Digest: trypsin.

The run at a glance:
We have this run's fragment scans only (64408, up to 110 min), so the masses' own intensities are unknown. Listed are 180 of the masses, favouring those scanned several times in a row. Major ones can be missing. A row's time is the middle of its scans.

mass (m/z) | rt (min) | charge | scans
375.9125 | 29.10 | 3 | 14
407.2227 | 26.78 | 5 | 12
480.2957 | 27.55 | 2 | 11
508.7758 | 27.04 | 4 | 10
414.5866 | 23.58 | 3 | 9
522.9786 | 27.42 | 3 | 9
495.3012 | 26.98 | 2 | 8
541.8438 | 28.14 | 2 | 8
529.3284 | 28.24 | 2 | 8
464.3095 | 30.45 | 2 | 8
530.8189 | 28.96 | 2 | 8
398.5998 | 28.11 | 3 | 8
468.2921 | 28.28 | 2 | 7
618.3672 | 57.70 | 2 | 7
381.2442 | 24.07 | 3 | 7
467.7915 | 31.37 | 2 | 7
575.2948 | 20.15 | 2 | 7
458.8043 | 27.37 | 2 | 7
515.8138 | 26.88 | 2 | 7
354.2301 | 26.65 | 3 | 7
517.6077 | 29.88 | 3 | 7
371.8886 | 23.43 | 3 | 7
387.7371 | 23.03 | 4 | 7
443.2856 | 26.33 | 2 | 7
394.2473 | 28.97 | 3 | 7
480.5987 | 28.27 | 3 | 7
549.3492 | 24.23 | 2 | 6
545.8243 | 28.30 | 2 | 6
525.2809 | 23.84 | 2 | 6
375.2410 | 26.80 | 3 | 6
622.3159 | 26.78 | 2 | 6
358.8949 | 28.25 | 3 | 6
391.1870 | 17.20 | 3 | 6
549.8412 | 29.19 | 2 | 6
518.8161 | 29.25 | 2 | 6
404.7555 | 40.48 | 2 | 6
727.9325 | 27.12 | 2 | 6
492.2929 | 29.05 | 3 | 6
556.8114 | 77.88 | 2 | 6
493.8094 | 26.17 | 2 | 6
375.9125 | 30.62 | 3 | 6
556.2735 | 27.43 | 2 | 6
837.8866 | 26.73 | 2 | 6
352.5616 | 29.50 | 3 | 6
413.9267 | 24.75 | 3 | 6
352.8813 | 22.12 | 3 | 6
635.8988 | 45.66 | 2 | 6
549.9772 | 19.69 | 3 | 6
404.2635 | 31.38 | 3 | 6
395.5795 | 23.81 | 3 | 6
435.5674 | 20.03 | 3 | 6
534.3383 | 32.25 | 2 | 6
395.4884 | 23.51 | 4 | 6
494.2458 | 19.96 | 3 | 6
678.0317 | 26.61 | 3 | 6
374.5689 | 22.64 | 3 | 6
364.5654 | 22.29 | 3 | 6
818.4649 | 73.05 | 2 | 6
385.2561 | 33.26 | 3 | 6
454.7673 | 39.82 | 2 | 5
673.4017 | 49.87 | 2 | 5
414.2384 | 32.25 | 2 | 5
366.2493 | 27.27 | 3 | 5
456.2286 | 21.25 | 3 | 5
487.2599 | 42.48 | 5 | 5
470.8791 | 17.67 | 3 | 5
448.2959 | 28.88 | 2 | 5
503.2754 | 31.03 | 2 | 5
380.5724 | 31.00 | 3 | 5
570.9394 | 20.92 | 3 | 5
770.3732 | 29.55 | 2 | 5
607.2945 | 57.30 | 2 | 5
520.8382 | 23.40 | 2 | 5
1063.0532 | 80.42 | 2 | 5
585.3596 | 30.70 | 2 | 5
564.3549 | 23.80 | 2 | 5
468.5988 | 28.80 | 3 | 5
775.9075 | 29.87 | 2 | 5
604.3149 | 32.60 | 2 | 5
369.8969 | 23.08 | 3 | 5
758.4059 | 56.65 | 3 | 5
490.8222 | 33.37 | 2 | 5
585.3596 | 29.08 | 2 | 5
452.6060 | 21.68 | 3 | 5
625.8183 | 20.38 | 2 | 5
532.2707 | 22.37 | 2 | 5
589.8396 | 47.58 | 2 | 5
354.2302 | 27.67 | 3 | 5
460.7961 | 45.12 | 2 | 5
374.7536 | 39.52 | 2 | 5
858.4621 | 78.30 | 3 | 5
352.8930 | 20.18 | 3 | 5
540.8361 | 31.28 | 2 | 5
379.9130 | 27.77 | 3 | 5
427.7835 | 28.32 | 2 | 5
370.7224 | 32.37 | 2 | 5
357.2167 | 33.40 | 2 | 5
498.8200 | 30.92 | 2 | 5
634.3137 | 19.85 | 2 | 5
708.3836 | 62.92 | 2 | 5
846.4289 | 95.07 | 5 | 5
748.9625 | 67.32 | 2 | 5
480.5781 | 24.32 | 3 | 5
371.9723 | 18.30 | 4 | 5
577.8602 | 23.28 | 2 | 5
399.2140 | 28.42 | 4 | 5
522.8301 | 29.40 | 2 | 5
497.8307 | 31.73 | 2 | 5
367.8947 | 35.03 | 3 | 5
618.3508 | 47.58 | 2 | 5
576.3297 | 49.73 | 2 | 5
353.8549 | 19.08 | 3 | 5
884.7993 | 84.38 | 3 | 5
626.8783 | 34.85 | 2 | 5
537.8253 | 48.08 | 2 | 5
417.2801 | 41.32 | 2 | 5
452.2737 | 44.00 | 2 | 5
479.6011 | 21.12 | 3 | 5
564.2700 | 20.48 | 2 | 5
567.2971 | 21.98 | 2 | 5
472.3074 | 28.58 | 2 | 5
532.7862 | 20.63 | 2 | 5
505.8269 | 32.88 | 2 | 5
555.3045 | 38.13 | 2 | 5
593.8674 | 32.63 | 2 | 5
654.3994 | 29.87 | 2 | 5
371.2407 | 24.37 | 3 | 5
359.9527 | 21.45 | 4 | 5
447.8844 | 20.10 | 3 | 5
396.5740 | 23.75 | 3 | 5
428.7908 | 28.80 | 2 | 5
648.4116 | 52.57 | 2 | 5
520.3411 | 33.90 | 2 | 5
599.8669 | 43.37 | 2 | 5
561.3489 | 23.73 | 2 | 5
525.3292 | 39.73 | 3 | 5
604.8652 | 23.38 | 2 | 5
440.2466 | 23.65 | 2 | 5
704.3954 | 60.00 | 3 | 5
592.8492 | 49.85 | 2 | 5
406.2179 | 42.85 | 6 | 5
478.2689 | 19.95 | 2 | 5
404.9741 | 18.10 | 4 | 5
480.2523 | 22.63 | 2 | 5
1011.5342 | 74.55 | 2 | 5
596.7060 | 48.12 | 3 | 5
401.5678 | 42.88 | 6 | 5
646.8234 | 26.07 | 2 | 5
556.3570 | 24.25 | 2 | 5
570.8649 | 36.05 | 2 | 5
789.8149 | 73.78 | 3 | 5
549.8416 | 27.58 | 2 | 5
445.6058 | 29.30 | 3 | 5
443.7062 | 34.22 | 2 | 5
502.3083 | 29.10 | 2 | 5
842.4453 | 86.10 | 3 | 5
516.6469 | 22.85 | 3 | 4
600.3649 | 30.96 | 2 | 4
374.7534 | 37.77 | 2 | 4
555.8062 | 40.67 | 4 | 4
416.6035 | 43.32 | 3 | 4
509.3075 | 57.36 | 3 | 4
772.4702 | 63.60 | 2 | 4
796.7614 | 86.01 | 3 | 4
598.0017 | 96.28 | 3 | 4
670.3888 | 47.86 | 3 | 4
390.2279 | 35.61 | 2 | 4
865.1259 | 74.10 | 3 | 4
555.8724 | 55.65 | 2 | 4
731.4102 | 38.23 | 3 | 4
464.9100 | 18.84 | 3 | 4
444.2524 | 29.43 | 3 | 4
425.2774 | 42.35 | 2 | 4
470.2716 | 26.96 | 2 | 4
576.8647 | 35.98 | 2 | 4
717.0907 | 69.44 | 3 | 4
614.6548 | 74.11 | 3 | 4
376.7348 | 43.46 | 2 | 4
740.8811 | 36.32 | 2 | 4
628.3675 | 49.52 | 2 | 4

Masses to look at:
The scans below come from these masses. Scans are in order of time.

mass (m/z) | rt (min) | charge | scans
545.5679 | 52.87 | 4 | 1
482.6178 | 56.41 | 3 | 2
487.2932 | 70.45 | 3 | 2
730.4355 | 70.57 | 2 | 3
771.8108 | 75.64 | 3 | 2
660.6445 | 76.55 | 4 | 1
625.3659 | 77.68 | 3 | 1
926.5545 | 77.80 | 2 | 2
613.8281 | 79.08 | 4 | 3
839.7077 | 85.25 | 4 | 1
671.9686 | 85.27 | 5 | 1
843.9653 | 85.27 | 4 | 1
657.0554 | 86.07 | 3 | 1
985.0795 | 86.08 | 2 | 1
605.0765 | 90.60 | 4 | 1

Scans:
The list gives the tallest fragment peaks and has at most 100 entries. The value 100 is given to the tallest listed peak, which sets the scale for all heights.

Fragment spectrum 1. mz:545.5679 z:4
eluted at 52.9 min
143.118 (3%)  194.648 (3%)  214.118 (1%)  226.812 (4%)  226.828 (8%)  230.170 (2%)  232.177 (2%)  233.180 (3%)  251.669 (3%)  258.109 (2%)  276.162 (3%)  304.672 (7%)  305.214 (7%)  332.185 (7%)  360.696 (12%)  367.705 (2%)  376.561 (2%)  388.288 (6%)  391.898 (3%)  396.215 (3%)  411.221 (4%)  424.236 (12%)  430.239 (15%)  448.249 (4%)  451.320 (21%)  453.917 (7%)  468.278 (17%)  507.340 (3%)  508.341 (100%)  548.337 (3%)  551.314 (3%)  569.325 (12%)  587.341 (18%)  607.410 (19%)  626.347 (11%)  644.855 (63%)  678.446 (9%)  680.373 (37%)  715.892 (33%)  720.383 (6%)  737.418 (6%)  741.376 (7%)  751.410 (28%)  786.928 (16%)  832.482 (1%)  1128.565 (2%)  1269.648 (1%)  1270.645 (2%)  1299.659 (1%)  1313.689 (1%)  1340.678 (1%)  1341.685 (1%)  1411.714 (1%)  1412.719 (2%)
Interpretation: (+304.21)-YTGN(+0.98)K(+304.21)DAAAAVGK(+304.21) (99%)
Peak labels: {"214.118": "int AAA", "258.109": "int DAA", "305.214": "tag ion", "451.320": "y1", "468.278": "b1", "508.341": "y2", "548.337": "int N(+0.98)K(+304.21)", "551.314": "b2-H2O", "569.325": "b2", "587.341": "b5++", "607.410": "y3", "626.347": "b3", "644.855": "b6++", "678.446": "y4", "680.373": "b7++", "715.892": "b8++", "720.383": "int GN(+0.98)K(+304.21)D", "741.376": "b4", "751.410": "b9++", "786.928": "b10++"}

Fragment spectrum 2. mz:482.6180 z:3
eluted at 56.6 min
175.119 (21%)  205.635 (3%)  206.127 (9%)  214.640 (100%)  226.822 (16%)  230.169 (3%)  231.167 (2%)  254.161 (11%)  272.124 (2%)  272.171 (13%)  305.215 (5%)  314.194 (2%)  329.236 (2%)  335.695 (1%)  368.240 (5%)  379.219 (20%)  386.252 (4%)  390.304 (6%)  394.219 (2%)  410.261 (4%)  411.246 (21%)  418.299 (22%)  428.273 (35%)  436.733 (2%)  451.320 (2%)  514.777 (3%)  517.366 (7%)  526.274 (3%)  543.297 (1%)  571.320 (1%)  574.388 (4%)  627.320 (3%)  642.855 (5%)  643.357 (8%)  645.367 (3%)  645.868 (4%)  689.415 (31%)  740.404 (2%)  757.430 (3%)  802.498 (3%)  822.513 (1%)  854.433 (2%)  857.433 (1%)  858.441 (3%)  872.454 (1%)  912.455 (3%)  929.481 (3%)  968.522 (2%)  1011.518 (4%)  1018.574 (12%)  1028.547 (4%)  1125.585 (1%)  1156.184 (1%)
Interpretation: (+304.21)-IVGDLTDPRR (99%)
Peak labels: {"175.119": "y1", "206.127": "y3-NH3++", "214.640": "y3++", "254.161": "int PR", "272.124": "int VGD", "305.215": "tag ion", "314.194": "y2-NH3", "379.219": "y6++", "390.304": "a1", "410.261": "y3-H2O", "411.246": "y3-NH3", "418.299": "b1", "428.273": "y3", "436.733": "y7++", "514.777": "y9++", "517.366": "b2", "526.274": "y4-NH3", "543.297": "y4", "574.388": "b3", "627.320": "y5-NH3", "689.415": "b4", "740.404": "y6-NH3", "757.430": "y6", "802.498": "b5", "872.454": "y7", "912.455": "y8-NH3", "929.481": "y8", "1011.518": "y9-NH3", "1018.574": "b7", "1028.547": "y9"}

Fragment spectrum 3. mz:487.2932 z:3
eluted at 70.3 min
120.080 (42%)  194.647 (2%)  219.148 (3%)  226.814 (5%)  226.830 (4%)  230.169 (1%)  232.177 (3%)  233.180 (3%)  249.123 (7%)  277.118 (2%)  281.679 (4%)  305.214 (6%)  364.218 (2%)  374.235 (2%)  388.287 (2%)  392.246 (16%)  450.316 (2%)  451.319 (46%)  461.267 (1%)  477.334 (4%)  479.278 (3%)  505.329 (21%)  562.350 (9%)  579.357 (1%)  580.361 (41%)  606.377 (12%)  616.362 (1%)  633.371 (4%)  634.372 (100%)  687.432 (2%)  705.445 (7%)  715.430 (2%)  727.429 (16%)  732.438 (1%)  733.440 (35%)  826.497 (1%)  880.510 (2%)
Interpretation: (+304.21)-SLEVFEK(+304.21) (99%)
Peak labels: {"120.080": "imm. F", "249.123": "int FE-CO", "277.118": "int FE", "281.679": "y2-H2O++", "305.214": "tag ion", "364.218": "y3++", "392.246": "b1", "451.319": "y1", "477.334": "a2", "505.329": "b2", "562.350": "y2-H2O", "580.361": "y2", "606.377": "a3", "616.362": "b3-H2O", "634.372": "b3", "705.445": "a4", "715.430": "b4-H2O", "727.429": "y3", "733.440": "b4", "826.497": "y4", "880.510": "b5"}

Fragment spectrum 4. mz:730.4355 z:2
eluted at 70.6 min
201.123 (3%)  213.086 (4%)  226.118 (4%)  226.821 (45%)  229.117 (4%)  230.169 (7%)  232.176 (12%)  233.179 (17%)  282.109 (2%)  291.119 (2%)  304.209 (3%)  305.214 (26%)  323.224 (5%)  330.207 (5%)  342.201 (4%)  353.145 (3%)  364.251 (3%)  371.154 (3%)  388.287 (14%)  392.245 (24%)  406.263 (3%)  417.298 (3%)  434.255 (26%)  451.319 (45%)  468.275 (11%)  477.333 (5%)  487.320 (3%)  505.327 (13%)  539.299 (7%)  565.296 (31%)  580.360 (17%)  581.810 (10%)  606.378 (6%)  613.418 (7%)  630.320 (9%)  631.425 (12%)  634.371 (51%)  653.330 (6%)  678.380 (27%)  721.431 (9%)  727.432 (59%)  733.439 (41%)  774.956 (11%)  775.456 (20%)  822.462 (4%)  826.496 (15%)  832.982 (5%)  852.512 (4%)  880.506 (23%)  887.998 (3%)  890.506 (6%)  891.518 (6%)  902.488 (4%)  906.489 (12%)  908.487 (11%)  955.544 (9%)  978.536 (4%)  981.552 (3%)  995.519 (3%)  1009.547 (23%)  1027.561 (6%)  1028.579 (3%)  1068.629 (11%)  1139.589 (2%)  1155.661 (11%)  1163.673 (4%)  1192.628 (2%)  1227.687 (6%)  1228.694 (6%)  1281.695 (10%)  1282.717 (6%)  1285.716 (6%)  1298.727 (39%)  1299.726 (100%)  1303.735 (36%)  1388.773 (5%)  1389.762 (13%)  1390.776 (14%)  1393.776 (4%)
Same neutral mass as scan 3, in a different charge state and at about the same time. Shared peaks include scan 3's b2, b3, b4, b5, y1, y2, y3 and y4.
Interpretation: (+304.21)-SLEVFEK(+304.21) (99%)
Peak labels: {"305.214": "tag ion", "342.201": "int LEV", "364.251": "a1", "392.245": "b1", "451.319": "y1", "477.333": "a2", "487.320": "b2-H2O", "505.327": "b2", "580.360": "y2", "606.378": "a3", "634.371": "b3", "721.431": "p-H2O++", "727.432": "y3", "733.439": "b4", "826.496": "y4", "852.512": "a5", "880.506": "b5", "955.544": "y5", "981.552": "a6", "1009.547": "b6", "1068.629": "y6"}

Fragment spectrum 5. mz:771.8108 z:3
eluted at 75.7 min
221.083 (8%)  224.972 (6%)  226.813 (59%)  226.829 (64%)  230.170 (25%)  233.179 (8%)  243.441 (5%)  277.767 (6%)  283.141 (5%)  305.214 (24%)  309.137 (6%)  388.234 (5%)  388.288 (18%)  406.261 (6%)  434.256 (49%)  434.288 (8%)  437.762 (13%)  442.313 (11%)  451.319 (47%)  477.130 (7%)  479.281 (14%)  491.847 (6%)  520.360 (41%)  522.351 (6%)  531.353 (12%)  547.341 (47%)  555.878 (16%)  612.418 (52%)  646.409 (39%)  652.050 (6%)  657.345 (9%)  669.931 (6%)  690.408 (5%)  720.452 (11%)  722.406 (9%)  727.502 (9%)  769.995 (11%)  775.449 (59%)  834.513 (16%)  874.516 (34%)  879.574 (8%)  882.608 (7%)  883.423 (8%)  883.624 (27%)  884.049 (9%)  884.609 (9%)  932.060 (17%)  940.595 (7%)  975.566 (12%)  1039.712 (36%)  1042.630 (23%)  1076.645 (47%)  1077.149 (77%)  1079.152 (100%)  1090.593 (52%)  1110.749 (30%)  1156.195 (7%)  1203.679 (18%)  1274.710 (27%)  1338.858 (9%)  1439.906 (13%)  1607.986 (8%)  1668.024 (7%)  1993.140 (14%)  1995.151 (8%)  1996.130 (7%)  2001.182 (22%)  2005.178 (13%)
Interpretation: (+304.21)-EIVEVTDLAGVK(+304.21)K(+304.21) (99%)
Peak labels: {"305.214": "tag ion", "406.261": "a1", "434.256": "b1", "434.288": "y1-NH3", "442.313": "y2++", "451.319": "y1", "491.847": "y3++", "520.360": "y4++", "547.341": "b2", "555.878": "y5++", "612.418": "y6++", "646.409": "b3", "669.931": "y7++", "720.452": "y8++", "769.995": "y9++", "775.449": "b4", "834.513": "y10++", "874.516": "b5", "883.624": "y2", "884.049": "y11++", "932.060": "b12++", "940.595": "y12++", "975.566": "b6", "1039.712": "y4", "1090.593": "b7", "1110.749": "y5", "1203.679": "b8", "1274.710": "b9", "1338.858": "y7", "1439.906": "y8", "1668.024": "y10"}

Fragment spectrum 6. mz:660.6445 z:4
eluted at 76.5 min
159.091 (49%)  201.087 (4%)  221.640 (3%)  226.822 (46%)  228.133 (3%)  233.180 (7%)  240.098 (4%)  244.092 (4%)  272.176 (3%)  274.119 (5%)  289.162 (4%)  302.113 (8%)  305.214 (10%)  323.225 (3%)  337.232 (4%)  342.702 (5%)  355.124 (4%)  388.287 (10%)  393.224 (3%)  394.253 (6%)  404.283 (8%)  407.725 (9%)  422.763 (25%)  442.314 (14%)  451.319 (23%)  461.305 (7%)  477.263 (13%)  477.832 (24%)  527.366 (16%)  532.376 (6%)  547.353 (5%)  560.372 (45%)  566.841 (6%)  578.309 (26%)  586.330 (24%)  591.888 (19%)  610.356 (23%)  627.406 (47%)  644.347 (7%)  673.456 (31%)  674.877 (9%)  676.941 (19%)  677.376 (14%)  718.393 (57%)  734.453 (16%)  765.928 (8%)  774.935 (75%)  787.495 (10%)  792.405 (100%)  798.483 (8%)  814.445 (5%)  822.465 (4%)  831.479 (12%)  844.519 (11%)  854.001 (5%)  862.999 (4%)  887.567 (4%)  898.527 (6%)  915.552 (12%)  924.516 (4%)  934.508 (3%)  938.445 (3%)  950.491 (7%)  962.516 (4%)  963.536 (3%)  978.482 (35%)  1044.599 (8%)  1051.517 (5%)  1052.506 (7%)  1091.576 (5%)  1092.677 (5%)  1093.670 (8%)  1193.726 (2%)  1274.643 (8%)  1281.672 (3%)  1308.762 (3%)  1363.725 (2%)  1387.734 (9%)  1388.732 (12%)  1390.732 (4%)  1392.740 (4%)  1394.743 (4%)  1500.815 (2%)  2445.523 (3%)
Interpretation: (+304.21)-VGVINGAEQDVAEVAK(+304.21)K(+304.21) (99%)
Peak labels: {"305.214": "tag ion", "404.283": "b1", "442.314": "y2++", "451.319": "y1", "461.305": "b2", "477.832": "y3++", "527.366": "y4++", "532.376": "a3", "560.372": "b3", "591.888": "y5++", "627.406": "y6++", "673.456": "b4", "676.941": "y7++", "734.453": "y8++", "787.495": "b5", "798.483": "y9++", "844.519": "b6", "854.001": "y10-H2O++", "862.999": "y10++", "887.567": "a7", "898.527": "y11++", "915.552": "b7", "1044.599": "b8"}
Likely co-fragmented peptide: (+304.21)-GDTVDWILSESNK(+304.21)PTVNR/4 at m/z 660.61, with y2 289.162, b2 477.263, b3 578.309, y5 586.330, b4 677.376, b5 792.405, b6 978.482

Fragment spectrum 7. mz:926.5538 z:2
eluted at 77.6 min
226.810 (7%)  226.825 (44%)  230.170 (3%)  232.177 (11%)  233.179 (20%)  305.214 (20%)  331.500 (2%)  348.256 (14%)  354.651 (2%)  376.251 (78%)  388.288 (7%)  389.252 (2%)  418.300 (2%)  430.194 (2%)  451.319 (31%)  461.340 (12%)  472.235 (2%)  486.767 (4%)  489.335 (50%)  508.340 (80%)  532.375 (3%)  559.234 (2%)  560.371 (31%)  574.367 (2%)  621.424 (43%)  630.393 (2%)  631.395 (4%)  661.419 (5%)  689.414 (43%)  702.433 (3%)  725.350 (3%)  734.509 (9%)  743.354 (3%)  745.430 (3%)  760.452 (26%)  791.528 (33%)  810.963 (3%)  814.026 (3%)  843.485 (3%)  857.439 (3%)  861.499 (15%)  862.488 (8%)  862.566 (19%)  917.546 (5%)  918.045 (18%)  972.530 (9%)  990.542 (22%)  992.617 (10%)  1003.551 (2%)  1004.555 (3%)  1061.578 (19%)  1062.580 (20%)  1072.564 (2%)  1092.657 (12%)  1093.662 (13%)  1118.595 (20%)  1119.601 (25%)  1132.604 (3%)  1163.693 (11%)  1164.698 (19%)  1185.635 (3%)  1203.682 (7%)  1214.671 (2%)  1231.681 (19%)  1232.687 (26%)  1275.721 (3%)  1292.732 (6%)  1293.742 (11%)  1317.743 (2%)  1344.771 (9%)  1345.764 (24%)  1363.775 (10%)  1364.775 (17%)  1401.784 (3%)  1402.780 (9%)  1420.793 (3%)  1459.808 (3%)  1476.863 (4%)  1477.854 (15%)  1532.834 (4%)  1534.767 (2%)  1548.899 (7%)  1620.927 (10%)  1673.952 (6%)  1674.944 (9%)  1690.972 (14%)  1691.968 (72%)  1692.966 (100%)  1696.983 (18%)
Interpretation: (+304.21)-AIAEATEAGLLGK(+304.21) (99%)
Peak labels: {"305.214": "tag ion", "348.256": "a1", "376.251": "b1", "451.319": "y1", "461.340": "a2", "489.335": "b2", "508.340": "y2", "532.375": "a3", "560.371": "b3", "621.424": "y3", "661.419": "a4", "689.414": "b4", "734.509": "y4", "760.452": "b5", "791.528": "y5", "843.485": "b6-H2O", "861.499": "b6", "862.566": "y6", "917.546": "p-H2O++", "918.045": "p-NH3++", "972.530": "b7-H2O", "990.542": "b7", "1061.578": "b8", "1062.580": "b8 iso1", "1092.657": "y8", "1093.662": "y8 iso1", "1118.595": "b9", "1119.601": "b9 iso1", "1163.693": "y9", "1203.682": "a10", "1231.681": "b10", "1232.687": "b10 iso1", "1292.732": "y10", "1344.771": "b11", "1345.764": "y11-H2O", "1363.775": "y11", "1401.784": "b12", "1476.863": "y12"}

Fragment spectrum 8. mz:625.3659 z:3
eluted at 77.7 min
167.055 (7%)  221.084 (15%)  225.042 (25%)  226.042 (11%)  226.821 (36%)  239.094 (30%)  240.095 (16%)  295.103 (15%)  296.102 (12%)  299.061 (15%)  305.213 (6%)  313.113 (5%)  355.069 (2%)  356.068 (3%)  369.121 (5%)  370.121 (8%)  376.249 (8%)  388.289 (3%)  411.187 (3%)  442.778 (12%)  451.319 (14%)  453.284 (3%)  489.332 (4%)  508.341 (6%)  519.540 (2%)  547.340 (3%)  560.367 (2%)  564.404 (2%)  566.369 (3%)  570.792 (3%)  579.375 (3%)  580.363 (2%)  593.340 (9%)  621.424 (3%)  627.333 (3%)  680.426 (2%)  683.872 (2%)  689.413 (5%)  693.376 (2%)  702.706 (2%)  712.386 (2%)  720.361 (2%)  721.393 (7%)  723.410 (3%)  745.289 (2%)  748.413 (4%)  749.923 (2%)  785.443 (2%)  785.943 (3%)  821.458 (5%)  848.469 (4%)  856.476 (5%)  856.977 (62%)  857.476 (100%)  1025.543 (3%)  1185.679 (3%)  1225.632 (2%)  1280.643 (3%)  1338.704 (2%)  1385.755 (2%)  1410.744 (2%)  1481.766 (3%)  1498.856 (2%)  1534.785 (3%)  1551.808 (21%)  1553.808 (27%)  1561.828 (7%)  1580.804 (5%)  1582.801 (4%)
Interpretation: (+304.21)-AIAEATEAGLLGK(+304.21) + a sodium ion in place of a proton (+21.982 Da) (site open) (40%)
Peak labels: {"305.213": "tag ion", "376.249": "b1", "451.319": "y1", "489.332": "b2", "508.341": "y2", "560.367": "b3", "593.340": "y9++", "621.424": "y3", "689.413": "b4", "693.376": "y11++", "749.923": "y12++", "1185.679": "y9", "1385.755": "y11", "1498.856": "y12"}

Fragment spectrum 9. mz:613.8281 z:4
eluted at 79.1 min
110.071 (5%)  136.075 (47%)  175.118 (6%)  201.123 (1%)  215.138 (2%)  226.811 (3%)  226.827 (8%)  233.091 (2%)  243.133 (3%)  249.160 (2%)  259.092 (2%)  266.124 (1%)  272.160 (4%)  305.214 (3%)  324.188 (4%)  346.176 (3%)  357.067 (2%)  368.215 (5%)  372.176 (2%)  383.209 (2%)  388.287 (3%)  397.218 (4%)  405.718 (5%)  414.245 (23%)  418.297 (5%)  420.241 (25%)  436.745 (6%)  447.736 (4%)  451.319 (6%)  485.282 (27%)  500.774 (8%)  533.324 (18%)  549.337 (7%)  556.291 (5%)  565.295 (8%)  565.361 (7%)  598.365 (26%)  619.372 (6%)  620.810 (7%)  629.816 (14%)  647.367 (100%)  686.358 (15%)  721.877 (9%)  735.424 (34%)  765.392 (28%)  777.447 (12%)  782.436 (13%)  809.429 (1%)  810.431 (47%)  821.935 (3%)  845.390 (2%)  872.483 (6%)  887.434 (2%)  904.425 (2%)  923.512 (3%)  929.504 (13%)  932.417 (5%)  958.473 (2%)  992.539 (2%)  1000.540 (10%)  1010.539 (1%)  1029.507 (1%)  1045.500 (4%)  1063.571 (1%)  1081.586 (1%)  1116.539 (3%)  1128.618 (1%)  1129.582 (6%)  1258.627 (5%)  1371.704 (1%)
Interpretation: (+304.21)-DINYLSALEEAGHHIAPAAR (99%)
Peak labels: {"110.071": "imm. H", "136.075": "imm. Y", "175.118": "y1", "201.123": "int LS", "215.138": "int LE-CO", "243.133": "int LE", "259.092": "int EE", "266.124": "int AGH", "272.160": "int LSA", "305.214": "tag ion", "368.215": "y7++", "372.176": "int LEE", "397.218": "y4-NH3", "414.245": "y4", "420.241": "b1", "436.745": "y8++", "485.282": "y5", "500.774": "y10++", "533.324": "b2", "556.291": "y11-H2O++", "565.295": "y11++", "598.365": "y6", "619.372": "a3", "620.810": "y12-H2O++", "629.816": "y12++", "647.367": "b3", "686.358": "y13++", "721.877": "y14++", "735.424": "y7", "765.392": "y15++", "782.436": "a4", "810.431": "b4", "821.935": "y16++", "872.483": "y8", "923.512": "b5", "929.504": "y9", "992.539": "b6-H2O", "1000.540": "y10", "1010.539": "b6", "1063.571": "b7-H2O", "1081.586": "b7", "1129.582": "y11", "1258.627": "y12", "1371.704": "y13"}

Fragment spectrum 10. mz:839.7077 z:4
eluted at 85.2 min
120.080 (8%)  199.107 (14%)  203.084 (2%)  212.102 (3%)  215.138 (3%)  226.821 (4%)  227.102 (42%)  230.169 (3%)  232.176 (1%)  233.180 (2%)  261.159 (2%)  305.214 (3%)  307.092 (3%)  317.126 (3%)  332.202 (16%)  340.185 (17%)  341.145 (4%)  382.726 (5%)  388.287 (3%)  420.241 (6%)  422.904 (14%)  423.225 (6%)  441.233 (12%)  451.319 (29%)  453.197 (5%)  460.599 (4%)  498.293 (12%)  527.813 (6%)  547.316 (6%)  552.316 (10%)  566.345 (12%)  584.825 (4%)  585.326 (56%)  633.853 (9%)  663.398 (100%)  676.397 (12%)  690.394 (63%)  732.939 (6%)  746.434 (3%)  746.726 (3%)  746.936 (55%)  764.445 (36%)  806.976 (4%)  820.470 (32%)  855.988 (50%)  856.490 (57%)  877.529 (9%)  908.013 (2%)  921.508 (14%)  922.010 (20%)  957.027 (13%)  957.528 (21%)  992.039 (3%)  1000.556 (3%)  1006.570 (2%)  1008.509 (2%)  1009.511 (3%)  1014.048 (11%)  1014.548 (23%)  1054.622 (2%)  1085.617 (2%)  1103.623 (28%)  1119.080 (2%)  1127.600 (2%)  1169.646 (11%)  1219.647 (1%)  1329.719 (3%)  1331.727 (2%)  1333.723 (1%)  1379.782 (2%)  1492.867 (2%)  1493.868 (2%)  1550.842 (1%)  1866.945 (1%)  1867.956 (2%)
Interpretation: (+304.21)-DMAK(+304.21)DPIIFAMANPEPEITPDK(+304.21) (99%)
Peak labels: {"120.080": "imm. F", "199.107": "int TP", "203.084": "int MA", "212.102": "int NP", "215.138": "int IT", "227.102": "int PE", "261.159": "int IF", "305.214": "tag ion", "317.126": "int MAN", "332.202": "y3++", "340.185": "int PEI", "341.145": "int NPE", "382.726": "y4++", "420.241": "b1", "441.233": "int PEIT", "451.319": "y1", "453.197": "int PEPE", "527.813": "b4++", "552.316": "y7++", "566.345": "y2", "585.326": "b5++", "633.853": "b6++", "663.398": "y3", "690.394": "b7++", "746.434": "y4-H2O", "746.936": "b8++", "764.445": "y4", "820.470": "b9++", "855.988": "b10++", "856.490": "b10++ iso1", "877.529": "y5", "921.508": "b11++", "922.010": "b11++ iso1", "957.027": "b12++", "957.528": "b12++ iso1", "1006.570": "y6", "1014.048": "b13++", "1014.548": "b13++ iso1", "1054.622": "b4", "1085.617": "y7-H2O", "1103.623": "y7", "1169.646": "b5", "1329.719": "y9", "1379.782": "b7", "1492.867": "b8", "1493.868": "b8 iso1"}

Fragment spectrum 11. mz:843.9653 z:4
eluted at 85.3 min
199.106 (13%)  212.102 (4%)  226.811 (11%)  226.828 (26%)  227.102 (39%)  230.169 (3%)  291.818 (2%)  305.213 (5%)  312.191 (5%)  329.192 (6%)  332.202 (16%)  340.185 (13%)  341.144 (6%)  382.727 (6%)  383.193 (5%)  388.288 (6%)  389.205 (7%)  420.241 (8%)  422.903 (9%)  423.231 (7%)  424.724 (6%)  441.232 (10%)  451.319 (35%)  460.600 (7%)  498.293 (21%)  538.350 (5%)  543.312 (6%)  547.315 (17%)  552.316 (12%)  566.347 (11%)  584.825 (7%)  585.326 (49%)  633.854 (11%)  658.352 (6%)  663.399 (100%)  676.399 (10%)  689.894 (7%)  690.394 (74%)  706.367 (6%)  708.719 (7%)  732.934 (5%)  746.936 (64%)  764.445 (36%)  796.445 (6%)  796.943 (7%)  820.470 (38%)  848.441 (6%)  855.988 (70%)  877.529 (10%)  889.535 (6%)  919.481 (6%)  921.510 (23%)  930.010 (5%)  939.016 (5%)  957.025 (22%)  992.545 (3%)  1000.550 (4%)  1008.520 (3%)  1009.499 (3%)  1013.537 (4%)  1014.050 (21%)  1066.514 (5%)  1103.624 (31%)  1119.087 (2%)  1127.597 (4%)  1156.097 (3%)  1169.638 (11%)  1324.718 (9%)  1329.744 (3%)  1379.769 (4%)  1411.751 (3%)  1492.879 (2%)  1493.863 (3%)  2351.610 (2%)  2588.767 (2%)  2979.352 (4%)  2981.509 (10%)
Interpretation: (+304.21)-DMAK(+304.21)DPIIFAMANP(+15.99)EPEITPDK(+304.21) as its M+1 isotope (90%)
Peak labels: {"199.106": "int TP", "227.102": "int EP", "305.213": "tag ion", "312.191": "int ITP", "332.202": "y3++", "340.185": "int PEI", "382.727": "y4++", "420.241": "b1", "441.232": "int PEIT", "451.319": "y1", "543.312": "y7-H2O++", "552.316": "y7++", "566.347": "y2", "585.326": "b5++", "633.854": "b6++", "663.399": "y3", "690.394": "b7++", "746.936": "b8++", "764.445": "y4", "820.470": "b9++", "855.988": "b10++", "877.529": "y5", "921.510": "b11++", "957.025": "b12++", "1014.050": "b13++", "1103.624": "y7", "1169.638": "b5", "1379.769": "b7"}

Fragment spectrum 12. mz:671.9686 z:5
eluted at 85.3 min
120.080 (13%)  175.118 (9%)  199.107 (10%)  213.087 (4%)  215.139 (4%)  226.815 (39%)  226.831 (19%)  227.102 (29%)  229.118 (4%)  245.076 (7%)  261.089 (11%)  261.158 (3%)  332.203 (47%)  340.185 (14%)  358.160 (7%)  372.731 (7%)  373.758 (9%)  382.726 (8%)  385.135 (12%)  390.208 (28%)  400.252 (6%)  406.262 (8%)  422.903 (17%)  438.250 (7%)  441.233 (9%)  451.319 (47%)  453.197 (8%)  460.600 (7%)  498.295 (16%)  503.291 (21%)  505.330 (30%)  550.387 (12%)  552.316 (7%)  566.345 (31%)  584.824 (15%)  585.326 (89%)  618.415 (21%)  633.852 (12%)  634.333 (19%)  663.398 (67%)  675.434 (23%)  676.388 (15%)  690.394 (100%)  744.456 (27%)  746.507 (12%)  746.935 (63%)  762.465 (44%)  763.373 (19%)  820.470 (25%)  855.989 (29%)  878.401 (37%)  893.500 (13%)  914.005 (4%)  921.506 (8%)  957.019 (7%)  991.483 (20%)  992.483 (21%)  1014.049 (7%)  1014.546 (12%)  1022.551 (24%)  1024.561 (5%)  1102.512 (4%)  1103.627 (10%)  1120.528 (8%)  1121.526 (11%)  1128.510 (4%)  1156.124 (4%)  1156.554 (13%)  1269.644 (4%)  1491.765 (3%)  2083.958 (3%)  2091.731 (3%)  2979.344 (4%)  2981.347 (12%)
Same neutral mass as scan 10, at another charge and at about the same time. Shared peaks include that scan's b13++, y1, y2, y3, y3++, y4++, y7 and y7++.
Interpretation: (+304.21)-DMAK(+304.21)DPIIFAMANPEPEITPDK(+304.21) (99%)
Peak labels: {"120.080": "imm. F", "199.107": "int TP", "213.087": "int DP", "215.139": "int IT", "227.102": "int PE", "261.158": "int IF", "332.203": "y3++", "340.185": "int PEI", "382.726": "y4++", "441.233": "int PEIT", "451.319": "y1", "453.197": "int PEPE", "552.316": "y7++", "566.345": "y2", "585.326": "b5++", "633.852": "b6++", "663.398": "y3", "690.394": "b7++", "746.935": "b8++", "820.470": "b9++", "855.989": "b10++", "921.506": "b11++", "957.019": "b12++", "1014.049": "b13++", "1014.546": "b13++ iso1", "1103.627": "y7"}

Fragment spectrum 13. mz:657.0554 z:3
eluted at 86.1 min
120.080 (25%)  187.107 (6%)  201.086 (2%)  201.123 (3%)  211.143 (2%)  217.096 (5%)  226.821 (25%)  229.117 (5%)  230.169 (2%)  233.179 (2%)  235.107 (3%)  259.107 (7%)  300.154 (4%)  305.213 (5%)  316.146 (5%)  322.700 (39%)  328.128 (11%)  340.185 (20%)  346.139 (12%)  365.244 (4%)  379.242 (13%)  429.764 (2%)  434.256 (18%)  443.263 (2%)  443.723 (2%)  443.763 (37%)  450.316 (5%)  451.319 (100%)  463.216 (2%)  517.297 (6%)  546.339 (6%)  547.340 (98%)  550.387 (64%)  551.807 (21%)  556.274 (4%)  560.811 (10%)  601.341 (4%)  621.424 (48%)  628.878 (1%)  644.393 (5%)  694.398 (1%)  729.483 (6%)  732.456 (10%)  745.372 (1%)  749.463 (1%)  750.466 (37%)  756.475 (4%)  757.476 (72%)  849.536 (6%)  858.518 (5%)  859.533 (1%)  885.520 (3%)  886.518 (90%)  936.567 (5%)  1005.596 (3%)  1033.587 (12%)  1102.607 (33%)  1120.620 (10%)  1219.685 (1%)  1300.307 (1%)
Interpretation: (+304.21)-ELPLEFSVEAVK(+304.21) (99%)
Peak labels: {"120.080": "imm. F", "187.107": "int SV", "201.086": "int EA", "201.123": "int VE-CO", "211.143": "int LP", "217.096": "int FS-H2O", "229.117": "int VE", "235.107": "int FS", "300.154": "int VEA", "305.213": "tag ion", "340.185": "int PLE", "434.256": "b1", "451.319": "y1", "463.216": "int EFSV", "547.340": "b2", "550.387": "y2", "621.424": "y3", "644.393": "b3", "729.483": "a4", "732.456": "y4-H2O", "750.466": "y4", "757.476": "b4", "849.536": "y5", "858.518": "a5", "886.518": "b5", "936.567": "y6", "1005.596": "a6", "1033.587": "b6", "1102.607": "b7-H2O", "1120.620": "b7", "1219.685": "b8"}

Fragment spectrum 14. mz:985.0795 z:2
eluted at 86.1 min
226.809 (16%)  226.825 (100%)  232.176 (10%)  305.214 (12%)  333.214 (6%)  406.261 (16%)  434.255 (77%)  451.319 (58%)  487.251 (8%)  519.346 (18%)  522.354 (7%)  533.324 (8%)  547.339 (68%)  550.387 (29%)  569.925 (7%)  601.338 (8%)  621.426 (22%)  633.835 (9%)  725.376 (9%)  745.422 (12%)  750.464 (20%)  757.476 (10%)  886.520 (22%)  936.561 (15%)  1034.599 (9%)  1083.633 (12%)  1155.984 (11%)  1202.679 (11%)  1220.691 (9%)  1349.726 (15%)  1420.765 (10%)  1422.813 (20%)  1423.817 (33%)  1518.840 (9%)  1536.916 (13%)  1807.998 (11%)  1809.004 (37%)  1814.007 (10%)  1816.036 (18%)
Same neutral mass as scan 13, at another charge and at about the same time. Recurring here: that scan's b2, b4, b5, y1, y2, y3, y4 and y6.
Interpretation: (+304.21)-ELPLEFSVEAVK(+304.21) (99%)
Peak labels: {"305.214": "tag ion", "406.261": "a1", "434.255": "b1", "451.319": "y1", "487.251": "int PLEF", "519.346": "a2", "547.339": "b2", "550.387": "y2", "621.426": "y3", "750.464": "y4", "757.476": "b4", "886.520": "b5", "936.561": "y6", "1083.633": "y7", "1422.813": "y10", "1423.817": "y10 iso1", "1518.840": "b11"}

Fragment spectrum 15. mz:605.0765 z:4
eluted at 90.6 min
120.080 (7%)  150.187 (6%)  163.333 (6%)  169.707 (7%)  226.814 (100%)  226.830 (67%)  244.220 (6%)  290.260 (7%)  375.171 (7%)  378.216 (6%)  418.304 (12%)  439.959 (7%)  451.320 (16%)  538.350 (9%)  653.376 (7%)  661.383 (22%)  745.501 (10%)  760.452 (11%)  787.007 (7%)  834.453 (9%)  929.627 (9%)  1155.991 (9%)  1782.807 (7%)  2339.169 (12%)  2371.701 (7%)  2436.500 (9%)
Interpretation: (+304.21)-IENVVLEYWQDADSK(+304.21) (90%)
Peak labels: {"451.320": "y1", "538.350": "y2", "653.376": "y3", "661.383": "b3", "760.452": "b4"}

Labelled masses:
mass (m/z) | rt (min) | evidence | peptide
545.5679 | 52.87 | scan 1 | (+304.21)-YTGN(+0.98)K(+304.21)DAAAAVGK(+304.21)
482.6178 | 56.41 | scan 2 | (+304.21)-IVGDLTDPRR
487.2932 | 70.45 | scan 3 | (+304.21)-SLEVFEK(+304.21)
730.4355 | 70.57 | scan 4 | (+304.21)-SLEVFEK(+304.21)
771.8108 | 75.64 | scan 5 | (+304.21)-EIVEVTDLAGVK(+304.21)K(+304.21)
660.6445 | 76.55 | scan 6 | (+304.21)-VGVINGAEQDVAEVAK(+304.21)K(+304.21)
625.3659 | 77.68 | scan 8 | (+304.21)-AIAEATEAGLLGK(+304.21) plus a sodium ion in place of a proton (+21.982 Da), site not determined (only a guess)
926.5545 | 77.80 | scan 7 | (+304.21)-AIAEATEAGLLGK(+304.21)
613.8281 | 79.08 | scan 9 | (+304.21)-DINYLSALEEAGHHIAPAAR
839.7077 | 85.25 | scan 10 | (+304.21)-DMAK(+304.21)DPIIFAMANPEPEITPDK(+304.21)
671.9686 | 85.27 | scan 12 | (+304.21)-DMAK(+304.21)DPIIFAMANPEPEITPDK(+304.21)
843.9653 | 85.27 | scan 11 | (+304.21)-DMAK(+304.21)DPIIFAMANP(+15.99)EPEITPDK(+304.21) as its M+1 isotope
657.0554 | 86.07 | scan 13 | (+304.21)-ELPLEFSVEAVK(+304.21)
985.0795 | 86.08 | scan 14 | (+304.21)-ELPLEFSVEAVK(+304.21)
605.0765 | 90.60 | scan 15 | (+304.21)-IENVVLEYWQDADSK(+304.21)